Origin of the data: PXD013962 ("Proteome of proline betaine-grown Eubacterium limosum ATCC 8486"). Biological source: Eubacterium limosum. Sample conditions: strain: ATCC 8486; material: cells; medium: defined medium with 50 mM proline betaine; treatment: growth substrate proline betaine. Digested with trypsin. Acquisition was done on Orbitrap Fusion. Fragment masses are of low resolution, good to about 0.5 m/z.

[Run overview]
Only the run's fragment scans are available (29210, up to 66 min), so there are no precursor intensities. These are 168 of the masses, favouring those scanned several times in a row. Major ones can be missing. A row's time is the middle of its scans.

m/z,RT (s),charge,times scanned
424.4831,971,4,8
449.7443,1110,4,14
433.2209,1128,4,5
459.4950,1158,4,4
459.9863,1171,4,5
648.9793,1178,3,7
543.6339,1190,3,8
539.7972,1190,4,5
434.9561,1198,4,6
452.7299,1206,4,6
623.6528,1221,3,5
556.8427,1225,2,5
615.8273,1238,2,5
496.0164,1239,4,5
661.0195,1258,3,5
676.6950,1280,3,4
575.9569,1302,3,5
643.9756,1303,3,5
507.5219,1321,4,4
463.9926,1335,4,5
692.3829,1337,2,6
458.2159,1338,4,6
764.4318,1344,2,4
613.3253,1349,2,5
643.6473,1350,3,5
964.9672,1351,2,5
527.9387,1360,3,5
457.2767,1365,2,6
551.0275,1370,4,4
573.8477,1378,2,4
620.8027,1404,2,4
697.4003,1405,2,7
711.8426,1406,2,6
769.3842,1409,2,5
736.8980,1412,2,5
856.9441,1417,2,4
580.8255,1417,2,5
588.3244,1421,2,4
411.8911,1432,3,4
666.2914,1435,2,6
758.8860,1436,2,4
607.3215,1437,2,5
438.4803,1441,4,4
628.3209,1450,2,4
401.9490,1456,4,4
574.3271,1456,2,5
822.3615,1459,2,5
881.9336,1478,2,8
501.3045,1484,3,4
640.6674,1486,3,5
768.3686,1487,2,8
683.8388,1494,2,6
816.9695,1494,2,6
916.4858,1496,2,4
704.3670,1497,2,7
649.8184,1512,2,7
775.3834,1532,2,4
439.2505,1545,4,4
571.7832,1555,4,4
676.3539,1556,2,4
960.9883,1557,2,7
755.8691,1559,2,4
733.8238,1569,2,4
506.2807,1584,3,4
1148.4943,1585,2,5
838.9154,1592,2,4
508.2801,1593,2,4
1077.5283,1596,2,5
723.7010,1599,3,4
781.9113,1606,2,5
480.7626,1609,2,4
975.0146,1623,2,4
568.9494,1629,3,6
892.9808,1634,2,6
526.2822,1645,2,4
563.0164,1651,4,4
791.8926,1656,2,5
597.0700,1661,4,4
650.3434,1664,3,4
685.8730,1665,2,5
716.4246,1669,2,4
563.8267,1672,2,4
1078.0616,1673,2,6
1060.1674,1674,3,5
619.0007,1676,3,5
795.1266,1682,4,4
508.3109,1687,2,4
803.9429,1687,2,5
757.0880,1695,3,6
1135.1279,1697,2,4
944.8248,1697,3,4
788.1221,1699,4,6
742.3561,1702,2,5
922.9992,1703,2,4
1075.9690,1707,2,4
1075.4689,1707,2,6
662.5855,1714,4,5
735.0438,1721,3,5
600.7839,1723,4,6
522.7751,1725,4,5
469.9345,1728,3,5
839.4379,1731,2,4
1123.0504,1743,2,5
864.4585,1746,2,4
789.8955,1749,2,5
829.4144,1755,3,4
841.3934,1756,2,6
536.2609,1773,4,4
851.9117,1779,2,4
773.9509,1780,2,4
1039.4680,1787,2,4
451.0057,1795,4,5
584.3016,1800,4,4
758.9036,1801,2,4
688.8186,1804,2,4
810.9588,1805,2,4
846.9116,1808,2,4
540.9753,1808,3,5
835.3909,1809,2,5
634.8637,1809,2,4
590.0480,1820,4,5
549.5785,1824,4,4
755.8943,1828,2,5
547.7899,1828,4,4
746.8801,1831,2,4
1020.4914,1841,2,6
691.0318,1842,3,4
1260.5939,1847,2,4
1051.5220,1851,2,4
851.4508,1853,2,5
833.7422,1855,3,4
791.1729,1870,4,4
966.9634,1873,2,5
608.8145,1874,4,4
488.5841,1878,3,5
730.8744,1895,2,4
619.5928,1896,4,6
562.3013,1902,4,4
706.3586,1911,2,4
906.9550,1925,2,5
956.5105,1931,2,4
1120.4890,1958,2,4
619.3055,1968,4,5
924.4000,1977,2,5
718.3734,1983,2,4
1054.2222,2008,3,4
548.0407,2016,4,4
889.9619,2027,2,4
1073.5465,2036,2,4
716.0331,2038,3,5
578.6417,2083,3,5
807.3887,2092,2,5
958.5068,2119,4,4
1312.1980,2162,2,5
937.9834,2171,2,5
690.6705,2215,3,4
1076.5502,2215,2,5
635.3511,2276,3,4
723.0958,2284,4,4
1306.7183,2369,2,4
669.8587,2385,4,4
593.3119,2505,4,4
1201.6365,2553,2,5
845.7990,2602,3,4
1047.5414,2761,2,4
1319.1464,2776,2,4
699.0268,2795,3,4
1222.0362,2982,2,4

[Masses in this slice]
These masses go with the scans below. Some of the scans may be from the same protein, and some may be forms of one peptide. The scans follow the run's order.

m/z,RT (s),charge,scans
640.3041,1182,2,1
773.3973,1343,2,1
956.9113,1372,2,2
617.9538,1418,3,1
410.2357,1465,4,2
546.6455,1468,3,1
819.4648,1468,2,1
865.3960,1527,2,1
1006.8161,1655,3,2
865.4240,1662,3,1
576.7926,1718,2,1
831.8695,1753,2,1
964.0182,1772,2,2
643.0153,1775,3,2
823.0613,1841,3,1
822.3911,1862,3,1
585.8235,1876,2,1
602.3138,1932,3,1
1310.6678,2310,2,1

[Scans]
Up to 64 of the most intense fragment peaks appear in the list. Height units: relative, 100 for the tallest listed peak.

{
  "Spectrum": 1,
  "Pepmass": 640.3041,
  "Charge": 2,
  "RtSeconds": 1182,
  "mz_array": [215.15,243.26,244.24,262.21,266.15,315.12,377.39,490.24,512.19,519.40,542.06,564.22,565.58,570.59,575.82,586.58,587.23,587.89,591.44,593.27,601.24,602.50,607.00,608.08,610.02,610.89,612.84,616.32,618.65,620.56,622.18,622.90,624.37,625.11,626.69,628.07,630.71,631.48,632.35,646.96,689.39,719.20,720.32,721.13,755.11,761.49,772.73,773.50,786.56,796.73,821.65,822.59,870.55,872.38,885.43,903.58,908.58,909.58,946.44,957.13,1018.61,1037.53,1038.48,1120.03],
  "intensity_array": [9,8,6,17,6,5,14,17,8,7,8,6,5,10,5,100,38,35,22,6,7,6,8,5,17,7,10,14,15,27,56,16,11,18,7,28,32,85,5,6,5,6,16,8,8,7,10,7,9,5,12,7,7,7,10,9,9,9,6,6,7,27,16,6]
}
First choice: IEESTETLN[Deamidated]SR (prob. 0.99)
Annotation:
- 215.15: a2+
- 243.26: b2+
- 262.21: y2+
- 377.39: y3+
- 490.24: y4+
- 519.40: y9++
- 591.44: y5+
- 631.48: precursor-H2O++
- 689.39: b6+
- 720.32: y6+
- 721.13: y6+ M+1
- 821.65: y7+
- 822.59: y7+ M+1
- 885.43: b8-H2O+
- 903.58: b8+
- 908.58: y8+
- 1018.61: b9+
- 1037.53: y9+
- 1038.48: y9+ M+1

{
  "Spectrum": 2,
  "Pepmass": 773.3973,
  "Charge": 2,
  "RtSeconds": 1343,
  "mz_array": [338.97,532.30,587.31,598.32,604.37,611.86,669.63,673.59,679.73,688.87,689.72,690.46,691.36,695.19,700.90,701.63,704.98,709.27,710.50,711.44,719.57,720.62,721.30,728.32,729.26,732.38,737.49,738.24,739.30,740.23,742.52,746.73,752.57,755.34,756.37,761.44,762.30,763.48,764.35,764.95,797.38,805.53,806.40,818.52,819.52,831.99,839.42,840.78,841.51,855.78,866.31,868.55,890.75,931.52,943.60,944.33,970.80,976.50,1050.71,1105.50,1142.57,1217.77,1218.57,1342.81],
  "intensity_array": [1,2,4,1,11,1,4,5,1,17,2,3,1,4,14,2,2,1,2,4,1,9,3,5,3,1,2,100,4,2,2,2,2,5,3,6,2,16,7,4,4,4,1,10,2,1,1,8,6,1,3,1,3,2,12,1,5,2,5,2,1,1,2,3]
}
First choice: unknown

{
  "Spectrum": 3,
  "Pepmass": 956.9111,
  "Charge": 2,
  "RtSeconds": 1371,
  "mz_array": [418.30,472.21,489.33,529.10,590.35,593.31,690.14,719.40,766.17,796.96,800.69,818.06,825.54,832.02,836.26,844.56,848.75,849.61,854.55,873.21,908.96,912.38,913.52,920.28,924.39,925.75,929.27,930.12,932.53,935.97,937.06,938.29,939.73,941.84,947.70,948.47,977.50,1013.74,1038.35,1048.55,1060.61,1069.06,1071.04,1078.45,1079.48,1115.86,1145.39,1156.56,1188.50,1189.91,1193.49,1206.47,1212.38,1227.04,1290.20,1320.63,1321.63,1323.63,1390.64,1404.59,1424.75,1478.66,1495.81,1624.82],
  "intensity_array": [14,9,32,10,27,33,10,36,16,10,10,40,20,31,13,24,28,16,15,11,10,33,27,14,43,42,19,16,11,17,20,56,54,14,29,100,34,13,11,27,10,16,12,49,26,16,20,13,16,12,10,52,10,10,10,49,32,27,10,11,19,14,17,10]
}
First choice: not identified

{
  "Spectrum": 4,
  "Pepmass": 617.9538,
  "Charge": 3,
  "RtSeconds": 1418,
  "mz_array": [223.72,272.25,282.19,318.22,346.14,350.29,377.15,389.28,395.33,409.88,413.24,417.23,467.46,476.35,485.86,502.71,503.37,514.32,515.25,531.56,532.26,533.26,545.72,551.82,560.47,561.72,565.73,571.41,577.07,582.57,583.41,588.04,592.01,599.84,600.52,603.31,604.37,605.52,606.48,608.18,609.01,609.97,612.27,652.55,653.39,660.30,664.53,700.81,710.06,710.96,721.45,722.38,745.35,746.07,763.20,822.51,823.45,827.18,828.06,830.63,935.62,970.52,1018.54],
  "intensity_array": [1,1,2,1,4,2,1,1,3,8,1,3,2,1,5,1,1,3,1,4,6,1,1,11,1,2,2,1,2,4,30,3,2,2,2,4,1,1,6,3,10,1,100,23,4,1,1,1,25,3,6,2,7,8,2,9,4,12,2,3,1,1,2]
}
First choice: QAYADAGLEDSGLDRDR (prob. 0.99)
Annotation:
- 346.14: b3-NH3+
- 409.88: y7++
- 417.23: b4-NH3+
- 551.82: y15+++
- 603.31: b6-NH3+
- 604.37: b6-NH3+ M+1
- 612.27: precursor-H2O+++
- 652.55: y12++
- 710.06: y13++
- 745.35: y14++
- 827.18: y15++

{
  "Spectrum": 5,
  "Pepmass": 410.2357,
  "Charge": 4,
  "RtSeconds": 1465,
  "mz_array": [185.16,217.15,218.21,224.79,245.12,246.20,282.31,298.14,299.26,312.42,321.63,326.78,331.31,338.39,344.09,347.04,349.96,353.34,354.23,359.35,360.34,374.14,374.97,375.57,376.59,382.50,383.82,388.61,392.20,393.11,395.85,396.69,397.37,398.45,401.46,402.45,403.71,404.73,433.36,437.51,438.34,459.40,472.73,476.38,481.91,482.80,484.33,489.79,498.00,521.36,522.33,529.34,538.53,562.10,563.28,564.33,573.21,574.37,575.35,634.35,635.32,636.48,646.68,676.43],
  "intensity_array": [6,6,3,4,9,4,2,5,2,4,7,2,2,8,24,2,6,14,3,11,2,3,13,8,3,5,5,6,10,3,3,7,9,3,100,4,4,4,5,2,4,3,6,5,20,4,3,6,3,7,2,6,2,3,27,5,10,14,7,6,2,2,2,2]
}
First choice: KHPLTGIAGSLSESIK (prob. 0.98)
Annotation:
- 359.35: b11+++
- 481.91: b10++
- 563.28: y5+
- 564.33: y5+ M+1
- 634.35: b6+
- 635.32: b6+ M+1
- 676.43: y6+

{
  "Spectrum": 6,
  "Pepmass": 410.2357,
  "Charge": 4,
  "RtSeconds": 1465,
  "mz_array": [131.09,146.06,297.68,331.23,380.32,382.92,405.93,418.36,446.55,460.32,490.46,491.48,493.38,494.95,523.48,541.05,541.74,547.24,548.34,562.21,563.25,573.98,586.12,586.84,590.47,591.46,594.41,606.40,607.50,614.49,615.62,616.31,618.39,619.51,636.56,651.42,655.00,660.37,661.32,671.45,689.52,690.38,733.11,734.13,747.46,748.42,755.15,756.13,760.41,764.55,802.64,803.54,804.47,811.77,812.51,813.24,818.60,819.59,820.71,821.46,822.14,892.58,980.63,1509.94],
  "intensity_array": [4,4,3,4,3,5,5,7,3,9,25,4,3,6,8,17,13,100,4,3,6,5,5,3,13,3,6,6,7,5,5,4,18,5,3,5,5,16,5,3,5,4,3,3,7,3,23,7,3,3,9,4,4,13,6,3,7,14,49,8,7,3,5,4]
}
First choice: KHPLTGIAGSLSESIK (prob. 0.80)
Annotation:
- 405.93: precursor-H2O++++
- 446.55: y9++
- 460.32: b14+++
- 563.25: y5+
- 616.31: b6-H2O+
- 747.46: b7+
- 748.42: b7+ M+1
- 755.15: y15++
- 818.60: b8+
- 820.71: y8+
- 1509.94: y15+

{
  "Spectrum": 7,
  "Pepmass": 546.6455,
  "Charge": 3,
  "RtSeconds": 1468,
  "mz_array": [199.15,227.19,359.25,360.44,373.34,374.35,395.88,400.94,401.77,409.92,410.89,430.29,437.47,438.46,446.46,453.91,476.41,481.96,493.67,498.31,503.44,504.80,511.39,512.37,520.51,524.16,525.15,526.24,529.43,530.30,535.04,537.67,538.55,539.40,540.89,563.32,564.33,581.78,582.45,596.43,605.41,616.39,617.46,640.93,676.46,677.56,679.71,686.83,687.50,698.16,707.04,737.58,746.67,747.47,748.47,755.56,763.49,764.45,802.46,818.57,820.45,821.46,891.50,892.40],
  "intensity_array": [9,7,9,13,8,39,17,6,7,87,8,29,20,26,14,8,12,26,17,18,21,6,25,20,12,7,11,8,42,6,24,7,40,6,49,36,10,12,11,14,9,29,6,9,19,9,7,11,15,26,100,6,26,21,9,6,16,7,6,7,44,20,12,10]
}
The same neutral mass as scan 5, in a different charge state and at about the same time. Recurring here: that scan's b10++, y5+ and y6+.
First choice: KHPLTGIAGSLSESIK (prob. 0.99)
Annotation:
- 374.35: b7++
- 400.94: b8-H2O++
- 409.92: b8++
- 438.46: b9++
- 446.46: y9++
- 476.41: b4+ or y4+
- 481.96: b10++
- 529.43: b11-H2O++
- 538.55: b11++
- 540.89: precursor-H2O+++
- 563.32: y5+
- 564.33: y5+ M+1
- 581.78: y12++ or b12++
- 616.39: b6-H2O+
- 617.46: b6-H2O+ M+1
- 676.46: y6+
- 677.56: y6+ M+1
- 686.83: y14++
- 737.58: b15-H2O++
- 746.67: b15++ or y15-H2O++
- 755.56: y15++
- 763.49: y7+
- 764.45: y7+ M+1
- 802.46: y8-H2O+
- 818.57: b8+
- 820.45: y8+
- 821.46: y8+ M+1
- 891.50: y9+

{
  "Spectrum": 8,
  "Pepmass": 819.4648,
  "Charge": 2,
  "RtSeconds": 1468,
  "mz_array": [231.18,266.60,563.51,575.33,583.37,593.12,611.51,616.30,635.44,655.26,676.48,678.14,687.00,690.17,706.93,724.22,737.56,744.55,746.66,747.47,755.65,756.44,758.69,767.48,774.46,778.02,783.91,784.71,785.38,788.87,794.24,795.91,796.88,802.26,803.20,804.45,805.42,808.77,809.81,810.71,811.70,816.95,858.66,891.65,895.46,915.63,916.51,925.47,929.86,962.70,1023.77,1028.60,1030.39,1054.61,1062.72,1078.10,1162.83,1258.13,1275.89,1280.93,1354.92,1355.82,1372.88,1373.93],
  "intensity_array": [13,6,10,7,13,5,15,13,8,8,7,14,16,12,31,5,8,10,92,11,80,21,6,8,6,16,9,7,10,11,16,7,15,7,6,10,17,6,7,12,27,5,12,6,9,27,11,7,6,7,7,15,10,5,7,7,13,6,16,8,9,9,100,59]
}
Same neutral mass as scan 7, in a different charge state and at about the same time. Shared peaks include scan 7's y5+, y6+, y9+, y14++ and y15++.
First choice: KHPLTGIAGSLSESIK (prob. 0.99)
Annotation:
- 563.51: y5+
- 676.48: y6+
- 678.14: y14-H2O++
- 687.00: y14++
- 690.17: b14++
- 746.66: b15++ or y15-H2O++
- 755.65: y15++
- 810.71: precursor-H2O++
- 858.66: b9-NH3+
- 891.65: y9+
- 962.70: b10+
- 1162.83: b12+ or y12+
- 1275.89: y13+
- 1354.92: y14-H2O+
- 1355.82: y14-H2O+ M+1
- 1372.88: y14+
- 1373.93: y14+ M+1

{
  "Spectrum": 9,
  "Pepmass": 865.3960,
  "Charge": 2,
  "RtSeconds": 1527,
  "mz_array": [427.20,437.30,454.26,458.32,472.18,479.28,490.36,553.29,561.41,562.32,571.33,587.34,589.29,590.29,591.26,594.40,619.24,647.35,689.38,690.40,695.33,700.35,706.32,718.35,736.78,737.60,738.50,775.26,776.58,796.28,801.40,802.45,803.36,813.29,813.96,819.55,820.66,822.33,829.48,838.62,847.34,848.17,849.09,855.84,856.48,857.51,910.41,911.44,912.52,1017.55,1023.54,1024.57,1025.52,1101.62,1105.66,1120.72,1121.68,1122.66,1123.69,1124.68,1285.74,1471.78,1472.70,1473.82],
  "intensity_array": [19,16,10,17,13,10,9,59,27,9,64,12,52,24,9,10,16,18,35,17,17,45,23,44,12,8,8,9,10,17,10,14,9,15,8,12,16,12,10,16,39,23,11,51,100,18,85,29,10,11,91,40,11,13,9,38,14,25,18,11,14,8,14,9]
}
First choice: QEADYVINTTDMSNK isolated at M+1 (prob. 0.99)
Annotation:
- 427.20: b4-NH3+
- 479.28: y4+
- 589.29: b5-H2O+
- 594.40: y5+
- 689.38: b6-NH3+
- 690.40: b6-NH3+ M+1
- 695.33: y6+
- 706.32: b6+
- 796.28: y7+
- 801.40: b7-H2O+
- 802.45: b7-NH3+
- 803.36: b7-NH3+ M+1
- 819.55: b7+
- 855.84: precursor-H2O++
- 910.41: y8+
- 911.44: y8+ M+1
- 1017.55: b9-NH3+
- 1023.54: y9+
- 1024.57: y9+ M+1
- 1122.66: y10+
- 1123.69: y10+ M+1
- 1285.74: y11+
- 1471.78: y13+

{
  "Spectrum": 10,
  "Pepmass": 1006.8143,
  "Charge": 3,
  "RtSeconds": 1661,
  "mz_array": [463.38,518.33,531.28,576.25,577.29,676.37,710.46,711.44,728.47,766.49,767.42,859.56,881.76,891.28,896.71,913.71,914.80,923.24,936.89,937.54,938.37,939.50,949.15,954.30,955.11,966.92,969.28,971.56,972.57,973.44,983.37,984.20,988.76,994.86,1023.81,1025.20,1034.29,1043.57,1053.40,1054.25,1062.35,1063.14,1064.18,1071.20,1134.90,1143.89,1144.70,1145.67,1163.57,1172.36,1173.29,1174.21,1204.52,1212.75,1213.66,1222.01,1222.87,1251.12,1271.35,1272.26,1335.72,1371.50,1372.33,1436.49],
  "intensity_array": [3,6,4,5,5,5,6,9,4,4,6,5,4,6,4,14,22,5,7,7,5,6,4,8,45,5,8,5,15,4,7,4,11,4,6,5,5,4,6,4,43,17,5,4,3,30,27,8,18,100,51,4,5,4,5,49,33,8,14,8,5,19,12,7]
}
First choice: IYAEVVGYGTSC[Carbamidomethyl]DAHHITAPLEDGSGAVK isolated at M+1 (prob. 0.99)
Annotation:
- 518.33: y6+
- 576.25: b5+
- 766.49: y15++
- 859.56: y17++
- 914.80: y27+++
- 937.54: b17++
- 939.50: y18++
- 972.57: y10+
- 973.44: y10+ M+1
- 1043.57: y11+
- 1062.35: y21++
- 1143.89: y22++
- 1172.36: y23++
- 1222.01: y24++
- 1271.35: y25++
- 1335.72: y26++
- 1371.50: y27++

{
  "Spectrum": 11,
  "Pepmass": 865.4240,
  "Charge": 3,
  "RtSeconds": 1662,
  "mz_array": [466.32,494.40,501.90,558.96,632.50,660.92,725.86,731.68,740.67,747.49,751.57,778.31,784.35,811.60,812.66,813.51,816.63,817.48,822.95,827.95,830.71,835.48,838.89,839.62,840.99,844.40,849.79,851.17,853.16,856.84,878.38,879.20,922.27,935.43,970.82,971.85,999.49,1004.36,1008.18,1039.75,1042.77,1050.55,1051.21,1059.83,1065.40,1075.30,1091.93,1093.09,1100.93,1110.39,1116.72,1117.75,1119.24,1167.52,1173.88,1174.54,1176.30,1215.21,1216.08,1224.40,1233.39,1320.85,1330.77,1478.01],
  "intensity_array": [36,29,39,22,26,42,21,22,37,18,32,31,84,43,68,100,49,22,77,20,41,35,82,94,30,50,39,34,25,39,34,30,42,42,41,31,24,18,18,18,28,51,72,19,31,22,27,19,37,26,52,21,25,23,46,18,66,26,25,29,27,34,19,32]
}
First choice: KDIHC[Carbamidomethyl]AISN[Deamidated]SFGFGGHNATLAFTK (prob. 0.60) or KDIHC[Carbamidomethyl]AISNSFGFGGHNATLAFTK isolated at M+1 (prob. 0.20) or KDIHC[Carbamidomethyl]AISNSFGFGGHN[Deamidated]ATLAFTK (prob. 0.05)
Annotation, taking the likeliest candidate:
- 466.32: y4+
- 494.40: b4+
- 558.96: y11++
- 632.50: y12++
- 660.92: y13++
- 751.57: y7+
- 778.31: y15++
- 822.95: y23+++
- 835.48: y16++
- 935.43: y18++
- 999.49: b19-H2O++
- 1051.21: y20++
- 1059.83: y10+
- 1065.40: b20++
- 1100.93: b21++
- 1116.72: y11+
- 1117.75: y11+ M+1
- 1174.54: b22++
- 1176.30: y22++
- 1320.85: y13+

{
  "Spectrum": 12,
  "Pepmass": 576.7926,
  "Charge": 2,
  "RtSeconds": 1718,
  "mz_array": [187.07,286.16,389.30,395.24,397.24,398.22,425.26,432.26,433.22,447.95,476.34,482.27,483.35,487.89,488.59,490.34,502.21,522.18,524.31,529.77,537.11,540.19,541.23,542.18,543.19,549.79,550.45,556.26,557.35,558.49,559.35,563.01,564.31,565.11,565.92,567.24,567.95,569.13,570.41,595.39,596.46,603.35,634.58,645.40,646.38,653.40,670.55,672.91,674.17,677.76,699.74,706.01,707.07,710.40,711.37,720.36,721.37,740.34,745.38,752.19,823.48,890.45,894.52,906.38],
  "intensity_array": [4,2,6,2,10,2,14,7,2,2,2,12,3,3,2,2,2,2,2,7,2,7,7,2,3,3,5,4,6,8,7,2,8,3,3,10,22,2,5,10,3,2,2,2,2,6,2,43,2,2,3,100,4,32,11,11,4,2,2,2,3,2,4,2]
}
First choice: EEAIDLSTFK (prob. 0.99)
Annotation:
- 395.24: y3+
- 425.26: b4-H2O+
- 482.27: y4+
- 483.35: y4+ M+1
- 540.19: b5-H2O+
- 567.95: precursor-H2O++
- 595.39: y5+
- 596.46: y5+ M+1
- 653.40: b6-H2O+
- 710.40: y6+
- 711.37: y6+ M+1
- 823.48: y7+
- 894.52: y8+

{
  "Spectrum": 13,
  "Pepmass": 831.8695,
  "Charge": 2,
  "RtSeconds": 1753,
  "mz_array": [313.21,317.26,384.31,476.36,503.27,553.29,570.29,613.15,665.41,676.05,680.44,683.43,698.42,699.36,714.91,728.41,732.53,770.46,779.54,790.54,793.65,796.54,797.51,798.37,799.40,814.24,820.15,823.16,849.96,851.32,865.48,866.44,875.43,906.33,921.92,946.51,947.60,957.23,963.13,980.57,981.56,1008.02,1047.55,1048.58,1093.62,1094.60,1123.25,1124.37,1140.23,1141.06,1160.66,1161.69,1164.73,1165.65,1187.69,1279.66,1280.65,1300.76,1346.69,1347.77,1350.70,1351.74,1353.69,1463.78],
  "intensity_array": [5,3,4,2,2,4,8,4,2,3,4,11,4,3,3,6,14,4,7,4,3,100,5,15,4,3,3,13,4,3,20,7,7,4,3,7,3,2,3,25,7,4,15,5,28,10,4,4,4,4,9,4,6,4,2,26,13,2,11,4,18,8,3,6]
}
First choice: C[Carbamidomethyl]GVGEITAFDTSDYK (prob. 0.90)
Annotation:
- 317.26: b3+
- 503.27: b5+
- 728.41: y6+
- 770.46: b8-H2O+
- 823.16: precursor-H2O++
- 875.43: y7+
- 946.51: y8+
- 947.60: y8+ M+1
- 1047.55: y9+
- 1048.58: y9+ M+1
- 1160.66: y10+
- 1161.69: y10+ M+1
- 1346.69: y12+
- 1347.77: y12+ M+1
- 1353.69: b13+

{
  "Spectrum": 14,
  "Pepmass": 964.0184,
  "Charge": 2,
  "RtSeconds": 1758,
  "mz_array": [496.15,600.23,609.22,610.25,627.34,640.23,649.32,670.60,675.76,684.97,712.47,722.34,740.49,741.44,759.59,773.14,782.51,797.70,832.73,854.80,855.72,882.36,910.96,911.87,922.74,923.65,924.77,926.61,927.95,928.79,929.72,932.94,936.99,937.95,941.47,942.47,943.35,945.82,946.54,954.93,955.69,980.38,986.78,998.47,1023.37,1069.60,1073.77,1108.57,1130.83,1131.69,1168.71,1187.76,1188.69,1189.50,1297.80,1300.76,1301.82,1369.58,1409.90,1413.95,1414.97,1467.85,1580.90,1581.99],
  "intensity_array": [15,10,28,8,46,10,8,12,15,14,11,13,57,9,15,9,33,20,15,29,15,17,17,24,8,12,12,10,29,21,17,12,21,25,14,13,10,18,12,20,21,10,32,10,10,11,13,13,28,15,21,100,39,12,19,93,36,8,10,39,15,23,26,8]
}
First choice: SMTGHLLGGSGAVEAVITVK (prob. 0.99)
Annotation:
- 627.34: b6+
- 712.47: a7+
- 722.34: b7-H2O+
- 740.49: b7+
- 741.44: b7+ M+1
- 759.59: y7+
- 797.70: b8+
- 923.65: b10-H2O+
- 941.47: b10+
- 986.78: y10+
- 998.47: b11+
- 1069.60: b12+
- 1073.77: y11+
- 1130.83: y12+
- 1131.69: y12+ M+1
- 1168.71: b13+
- 1187.76: y13+
- 1188.69: y13+ M+1
- 1297.80: b14+
- 1300.76: y14+
- 1301.82: y14+ M+1
- 1413.95: y15+
- 1414.97: y15+ M+1
- 1467.85: b16+
- 1580.90: b17+
- 1581.99: b17+ M+1

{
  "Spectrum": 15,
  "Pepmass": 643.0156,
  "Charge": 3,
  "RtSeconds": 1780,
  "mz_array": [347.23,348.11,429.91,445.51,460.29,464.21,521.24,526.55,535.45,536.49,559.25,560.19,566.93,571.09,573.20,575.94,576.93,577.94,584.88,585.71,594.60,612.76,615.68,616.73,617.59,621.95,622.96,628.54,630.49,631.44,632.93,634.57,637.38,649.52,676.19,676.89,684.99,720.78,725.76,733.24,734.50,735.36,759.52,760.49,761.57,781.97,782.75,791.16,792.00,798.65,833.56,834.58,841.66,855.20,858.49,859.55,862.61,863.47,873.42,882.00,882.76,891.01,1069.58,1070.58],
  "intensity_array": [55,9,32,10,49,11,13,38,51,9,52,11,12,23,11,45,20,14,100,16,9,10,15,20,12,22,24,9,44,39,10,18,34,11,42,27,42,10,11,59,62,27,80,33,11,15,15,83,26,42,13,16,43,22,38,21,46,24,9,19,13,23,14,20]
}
First choice: SMTGHLLGGSGAVEAVITVK (prob. 0.99)
Annotation:
- 347.23: y3+
- 429.91: y8++
- 460.29: y4+
- 535.45: b12++
- 559.25: y5+
- 560.19: y5+ M+1
- 584.88: b13++
- 594.60: y13++
- 630.49: y6+
- 637.38: precursor-H2O+++
- 649.52: b14++
- 684.99: b15++
- 734.50: b16++
- 759.52: y7+
- 760.49: y7+ M+1
- 791.16: b17++
- 841.66: b18++
- 855.20: y18++
- 858.49: y8+
- 859.55: y8+ M+1
- 891.01: b19++
- 1069.58: b12+

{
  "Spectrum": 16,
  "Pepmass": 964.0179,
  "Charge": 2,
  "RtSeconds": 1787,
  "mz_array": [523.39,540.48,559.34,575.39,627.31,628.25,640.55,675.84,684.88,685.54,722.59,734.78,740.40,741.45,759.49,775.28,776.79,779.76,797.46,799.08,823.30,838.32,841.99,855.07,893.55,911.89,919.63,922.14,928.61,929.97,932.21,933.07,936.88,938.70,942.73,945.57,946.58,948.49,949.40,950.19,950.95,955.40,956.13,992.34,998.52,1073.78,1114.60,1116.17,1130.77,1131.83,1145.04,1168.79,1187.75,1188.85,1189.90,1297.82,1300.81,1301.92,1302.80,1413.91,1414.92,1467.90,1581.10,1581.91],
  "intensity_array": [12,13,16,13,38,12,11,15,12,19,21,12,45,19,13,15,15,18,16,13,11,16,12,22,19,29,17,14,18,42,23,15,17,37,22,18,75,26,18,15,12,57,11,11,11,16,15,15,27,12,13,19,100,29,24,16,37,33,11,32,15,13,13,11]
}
The same precursor as scan 14 and at about the same time. Shared peaks include that scan's b14+, b16+, y7+, y11+, y12+, y13+, y14+ and y15+.
First choice: SMTGHLLGGSGAVEAVITVK (prob. 0.99)
Annotation:
- 559.34: y5+
- 627.31: b6+
- 628.25: b6+ M+1
- 740.40: b7+
- 741.45: b7+ M+1
- 759.49: y7+
- 797.46: b8+
- 855.07: y18++
- 955.40: precursor-H2O++
- 998.52: b11+
- 1073.78: y11+
- 1130.77: y12+
- 1131.83: y12+ M+1
- 1168.79: b13+
- 1187.75: y13+
- 1188.85: y13+ M+1
- 1297.82: b14+
- 1300.81: y14+
- 1301.92: y14+ M+1
- 1413.91: y15+
- 1414.92: y15+ M+1
- 1467.90: b16+

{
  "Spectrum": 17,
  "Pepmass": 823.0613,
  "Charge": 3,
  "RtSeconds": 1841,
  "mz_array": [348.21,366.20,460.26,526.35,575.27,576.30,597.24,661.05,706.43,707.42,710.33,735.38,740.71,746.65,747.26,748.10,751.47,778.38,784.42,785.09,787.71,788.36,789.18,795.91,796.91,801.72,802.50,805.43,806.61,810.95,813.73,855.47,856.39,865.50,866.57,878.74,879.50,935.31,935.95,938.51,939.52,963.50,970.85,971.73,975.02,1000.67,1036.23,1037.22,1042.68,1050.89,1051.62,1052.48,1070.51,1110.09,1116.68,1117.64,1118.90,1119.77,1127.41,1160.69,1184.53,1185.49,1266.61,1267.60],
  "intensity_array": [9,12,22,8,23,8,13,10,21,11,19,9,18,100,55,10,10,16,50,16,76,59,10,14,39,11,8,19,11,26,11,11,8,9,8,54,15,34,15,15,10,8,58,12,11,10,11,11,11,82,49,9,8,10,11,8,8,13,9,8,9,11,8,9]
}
First choice: DIHC[Carbamidomethyl]AISNSFGFGGHNATLAFTK isolated at M+2 (prob. 0.45) or DIHC[Carbamidomethyl]AISNSFGFGGHN[Deamidated]ATLAFTK isolated at M+1 (prob. 0.45) or DIHC[Carbamidomethyl]AISN[Deamidated]SFGFGGHNATLAFTK isolated at M+1 (prob. 0.10)
Annotation, taking the likeliest candidate:
- 348.21: b3-H2O+
- 366.20: b3+
- 526.35: b4+
- 597.24: b5+
- 661.05: y13++
- 710.33: b6+
- 746.65: y21+++
- 751.47: y7+
- 784.42: y22+++
- 865.50: y8+
- 878.74: y17++
- 935.31: y18++
- 970.85: y19++
- 1000.67: b19++
- 1036.23: b20++
- 1050.89: y20++
- 1116.68: y11+
- 1117.64: y11+ M+1
- 1118.90: y21++
- 1127.41: b10-H2O+
- 1184.53: b11-H2O+

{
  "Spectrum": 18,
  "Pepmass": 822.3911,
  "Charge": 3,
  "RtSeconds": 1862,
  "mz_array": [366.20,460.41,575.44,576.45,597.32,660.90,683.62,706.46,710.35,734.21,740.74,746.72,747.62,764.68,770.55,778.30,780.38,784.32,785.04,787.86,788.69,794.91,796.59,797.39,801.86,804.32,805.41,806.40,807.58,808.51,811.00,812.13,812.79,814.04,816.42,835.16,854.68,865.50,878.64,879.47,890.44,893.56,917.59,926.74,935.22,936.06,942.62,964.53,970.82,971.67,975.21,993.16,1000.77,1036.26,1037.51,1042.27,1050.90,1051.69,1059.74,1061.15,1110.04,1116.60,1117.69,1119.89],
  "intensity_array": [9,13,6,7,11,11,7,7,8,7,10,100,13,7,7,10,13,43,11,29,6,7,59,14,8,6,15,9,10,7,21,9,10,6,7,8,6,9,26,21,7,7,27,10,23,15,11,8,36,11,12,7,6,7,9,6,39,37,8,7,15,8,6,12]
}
First choice: DIHC[Carbamidomethyl]AISNSFGFGGHNATLAFTK (prob. 0.99)
Annotation:
- 366.20: b3+
- 597.32: b5+
- 660.90: y13++
- 710.35: b6+
- 746.72: y21+++
- 778.30: y15++ or y22-H2O+++
- 784.32: y22+++
- 835.16: y16++
- 865.50: y8+
- 878.64: y17++
- 935.22: y18++ or b18-H2O++
- 970.82: y19++
- 1000.77: b19++
- 1036.26: b20++
- 1050.90: y20++
- 1059.74: y10+
- 1116.60: y11+
- 1117.69: y11+ M+1

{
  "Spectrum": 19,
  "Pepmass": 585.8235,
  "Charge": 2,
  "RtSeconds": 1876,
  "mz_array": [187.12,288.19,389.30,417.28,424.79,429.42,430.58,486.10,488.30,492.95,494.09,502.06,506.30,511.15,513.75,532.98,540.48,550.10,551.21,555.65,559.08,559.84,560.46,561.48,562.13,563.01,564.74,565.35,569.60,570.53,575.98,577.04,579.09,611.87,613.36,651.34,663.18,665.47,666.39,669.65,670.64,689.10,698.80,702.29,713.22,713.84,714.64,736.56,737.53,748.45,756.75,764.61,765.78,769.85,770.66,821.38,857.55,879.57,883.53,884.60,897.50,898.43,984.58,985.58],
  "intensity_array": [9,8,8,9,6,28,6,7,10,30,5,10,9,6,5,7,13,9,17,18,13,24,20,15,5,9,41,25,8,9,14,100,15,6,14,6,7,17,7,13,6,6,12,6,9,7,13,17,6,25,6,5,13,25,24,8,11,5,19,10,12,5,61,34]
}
First choice: SVTFAYLIEK (prob. 0.99)
Annotation:
- 187.12: b2+
- 288.19: b3+
- 389.30: y3+
- 417.28: b4-H2O+
- 488.30: b5-H2O+
- 492.95: y8++
- 506.30: b5+
- 577.04: precursor-H2O++
- 651.34: b6-H2O+
- 665.47: y5+
- 666.39: y5+ M+1
- 736.56: y6+
- 737.53: y6+ M+1
- 764.61: b7-H2O+
- 883.53: y7+
- 884.60: y7+ M+1
- 984.58: y8+
- 985.58: y8+ M+1

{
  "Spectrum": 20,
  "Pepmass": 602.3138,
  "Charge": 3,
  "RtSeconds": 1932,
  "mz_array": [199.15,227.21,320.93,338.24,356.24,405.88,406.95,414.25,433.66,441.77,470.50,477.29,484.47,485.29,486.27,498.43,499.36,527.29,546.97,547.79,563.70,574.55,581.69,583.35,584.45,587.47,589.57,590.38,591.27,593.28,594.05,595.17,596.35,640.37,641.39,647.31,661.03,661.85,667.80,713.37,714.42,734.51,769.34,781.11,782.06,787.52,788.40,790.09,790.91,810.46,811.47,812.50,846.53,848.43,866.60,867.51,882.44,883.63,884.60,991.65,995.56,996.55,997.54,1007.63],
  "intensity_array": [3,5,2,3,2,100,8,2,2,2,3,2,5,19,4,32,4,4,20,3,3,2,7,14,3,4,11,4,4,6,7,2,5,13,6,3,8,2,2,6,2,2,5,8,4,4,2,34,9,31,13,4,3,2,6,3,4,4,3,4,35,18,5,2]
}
First choice: IIYHIPEEPLDFYR (prob. 0.99)
Annotation:
- 227.21: b2+
- 338.24: y2+
- 405.88: y6++
- 485.29: y3+
- 486.27: y3+ M+1
- 498.43: b8++
- 527.29: b4+
- 546.97: b9++
- 583.35: y9++
- 661.03: b11++
- 713.37: y5+
- 714.42: y5+ M+1
- 790.09: y12++
- 810.46: y6+
- 811.47: y6+ M+1
- 846.53: y13++
- 866.60: b7+
- 867.51: b7+ M+1
- 995.56: b8+
- 996.55: b8+ M+1

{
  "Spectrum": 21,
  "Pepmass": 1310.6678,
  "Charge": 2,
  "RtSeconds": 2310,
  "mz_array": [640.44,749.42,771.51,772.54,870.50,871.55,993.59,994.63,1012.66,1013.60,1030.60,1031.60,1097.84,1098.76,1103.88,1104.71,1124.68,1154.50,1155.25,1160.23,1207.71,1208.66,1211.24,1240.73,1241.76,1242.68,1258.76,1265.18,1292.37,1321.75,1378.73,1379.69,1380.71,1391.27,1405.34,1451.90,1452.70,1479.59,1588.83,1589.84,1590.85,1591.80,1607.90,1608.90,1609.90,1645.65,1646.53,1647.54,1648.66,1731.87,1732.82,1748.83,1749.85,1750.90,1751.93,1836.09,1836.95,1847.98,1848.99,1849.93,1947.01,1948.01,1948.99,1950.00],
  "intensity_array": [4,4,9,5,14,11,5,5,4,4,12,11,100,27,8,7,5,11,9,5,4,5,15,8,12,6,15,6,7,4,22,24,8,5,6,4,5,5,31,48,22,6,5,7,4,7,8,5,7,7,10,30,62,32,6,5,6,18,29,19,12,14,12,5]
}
First choice: VVITGMGIVC[Carbamidomethyl]PIGNTLDETWESVK isolated at M+2 (prob. 0.80) or VVITGMGIVC[Carbamidomethyl]PIGN[Deamidated]TLDETWESVK isolated at M+1 (prob. 0.10)
Annotation, taking the likeliest candidate:
- 640.44: b7-H2O+
- 749.42: y6+
- 771.51: b8+
- 772.54: b8+ M+1
- 870.50: b9+
- 993.59: y8+
- 1012.66: b10-H2O+
- 1030.60: b10+
- 1154.50: y21++
- 1207.71: y10+
- 1240.73: b12+
- 1321.75: y11+
- 1378.73: y12+
- 1379.69: y12+ M+1
- 1588.83: y14+
- 1607.90: b16-H2O+
- 1608.90: b16-NH3+
- 1609.90: b16-NH3+ M+1
- 1731.87: y15-NH3+
- 1748.83: y15+
- 1847.98: y16+

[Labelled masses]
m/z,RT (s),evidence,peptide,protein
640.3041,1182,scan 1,IEESTETLN[Deamidated]SR,3-oxoacyl-[acyl-carrier-protein] synthase 2 (A0AAC9W468)
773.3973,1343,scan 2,unknown,-
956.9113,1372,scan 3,unknown,-
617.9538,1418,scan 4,QAYADAGLEDSGLDRDR,3-oxoacyl-[acyl-carrier-protein] synthase 2 (A0AAC9W468)
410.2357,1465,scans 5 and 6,KHPLTGIAGSLSESIK,rapZ
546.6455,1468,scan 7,KHPLTGIAGSLSESIK,rapZ
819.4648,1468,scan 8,KHPLTGIAGSLSESIK,rapZ
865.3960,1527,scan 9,QEADYVINTTDMSNK isolated at M+1,rapZ
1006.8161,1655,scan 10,IYAEVVGYGTSC[Carbamidomethyl]DAHHITAPLEDGSGAVK isolated at M+1,3-oxoacyl-[acyl-carrier-protein] synthase 2 (A0AAC9W468)
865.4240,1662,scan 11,KDIHC[Carbamidomethyl]AISN[Deamidated]SFGFGGHNATLAFTK (uncertain),3-oxoacyl-[acyl-carrier-protein] synthase 2 (A0AAC9W468)
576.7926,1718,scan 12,EEAIDLSTFK,HD domain-containing protein (A0ABT5UVT9)
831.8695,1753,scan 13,C[Carbamidomethyl]GVGEITAFDTSDYK,3-oxoacyl-[acyl-carrier-protein] synthase 2 (A0AAC9W468)
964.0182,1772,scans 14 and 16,SMTGHLLGGSGAVEAVITVK,3-oxoacyl-[acyl-carrier-protein] synthase 2 (A0AAC9W468)
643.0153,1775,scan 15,SMTGHLLGGSGAVEAVITVK,3-oxoacyl-[acyl-carrier-protein] synthase 2 (A0AAC9W468)
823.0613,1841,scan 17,DIHC[Carbamidomethyl]AISNSFGFGGHNATLAFTK isolated at M+2 (uncertain),3-oxoacyl-[acyl-carrier-protein] synthase 2 (A0AAC9W468)
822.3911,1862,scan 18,DIHC[Carbamidomethyl]AISNSFGFGGHNATLAFTK,3-oxoacyl-[acyl-carrier-protein] synthase 2 (A0AAC9W468)
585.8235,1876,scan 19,SVTFAYLIEK,rapZ
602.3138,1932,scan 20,IIYHIPEEPLDFYR,HD domain-containing protein (A0ABT5UVT9)
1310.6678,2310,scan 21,VVITGMGIVC[Carbamidomethyl]PIGNTLDETWESVK isolated at M+2 (uncertain),3-oxoacyl-[acyl-carrier-protein] synthase 2 (A0AAC9W468)

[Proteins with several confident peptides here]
- Scans 1, 4, 10, 11, 13, 14, 15, 16, 17, 18 and 21: 8 peptides of 3-oxoacyl-[acyl-carrier-protein] synthase 2 (B2M23_15235, A0AAC9W468). These scans cover residues 4-27, 31-45, 82-98, 113-123, 251-279, 334-353 and 385-408 of its 411 residues.
- Scans 5, 7, 8, 9 and 19: 3 peptides of RNase adapter RapZ (rapZ, A0AAC9QVF3). These scans cover residues 105-120, 131-145 and 258-267 of its 290 residues. Scan 6 may belong here too.
- Scans 12 and 20: 2 peptides of HD domain-containing protein (PTZ04_19655, A0ABT5UVT9). These scans cover residues 192-201 and 383-396 of its 420 residues.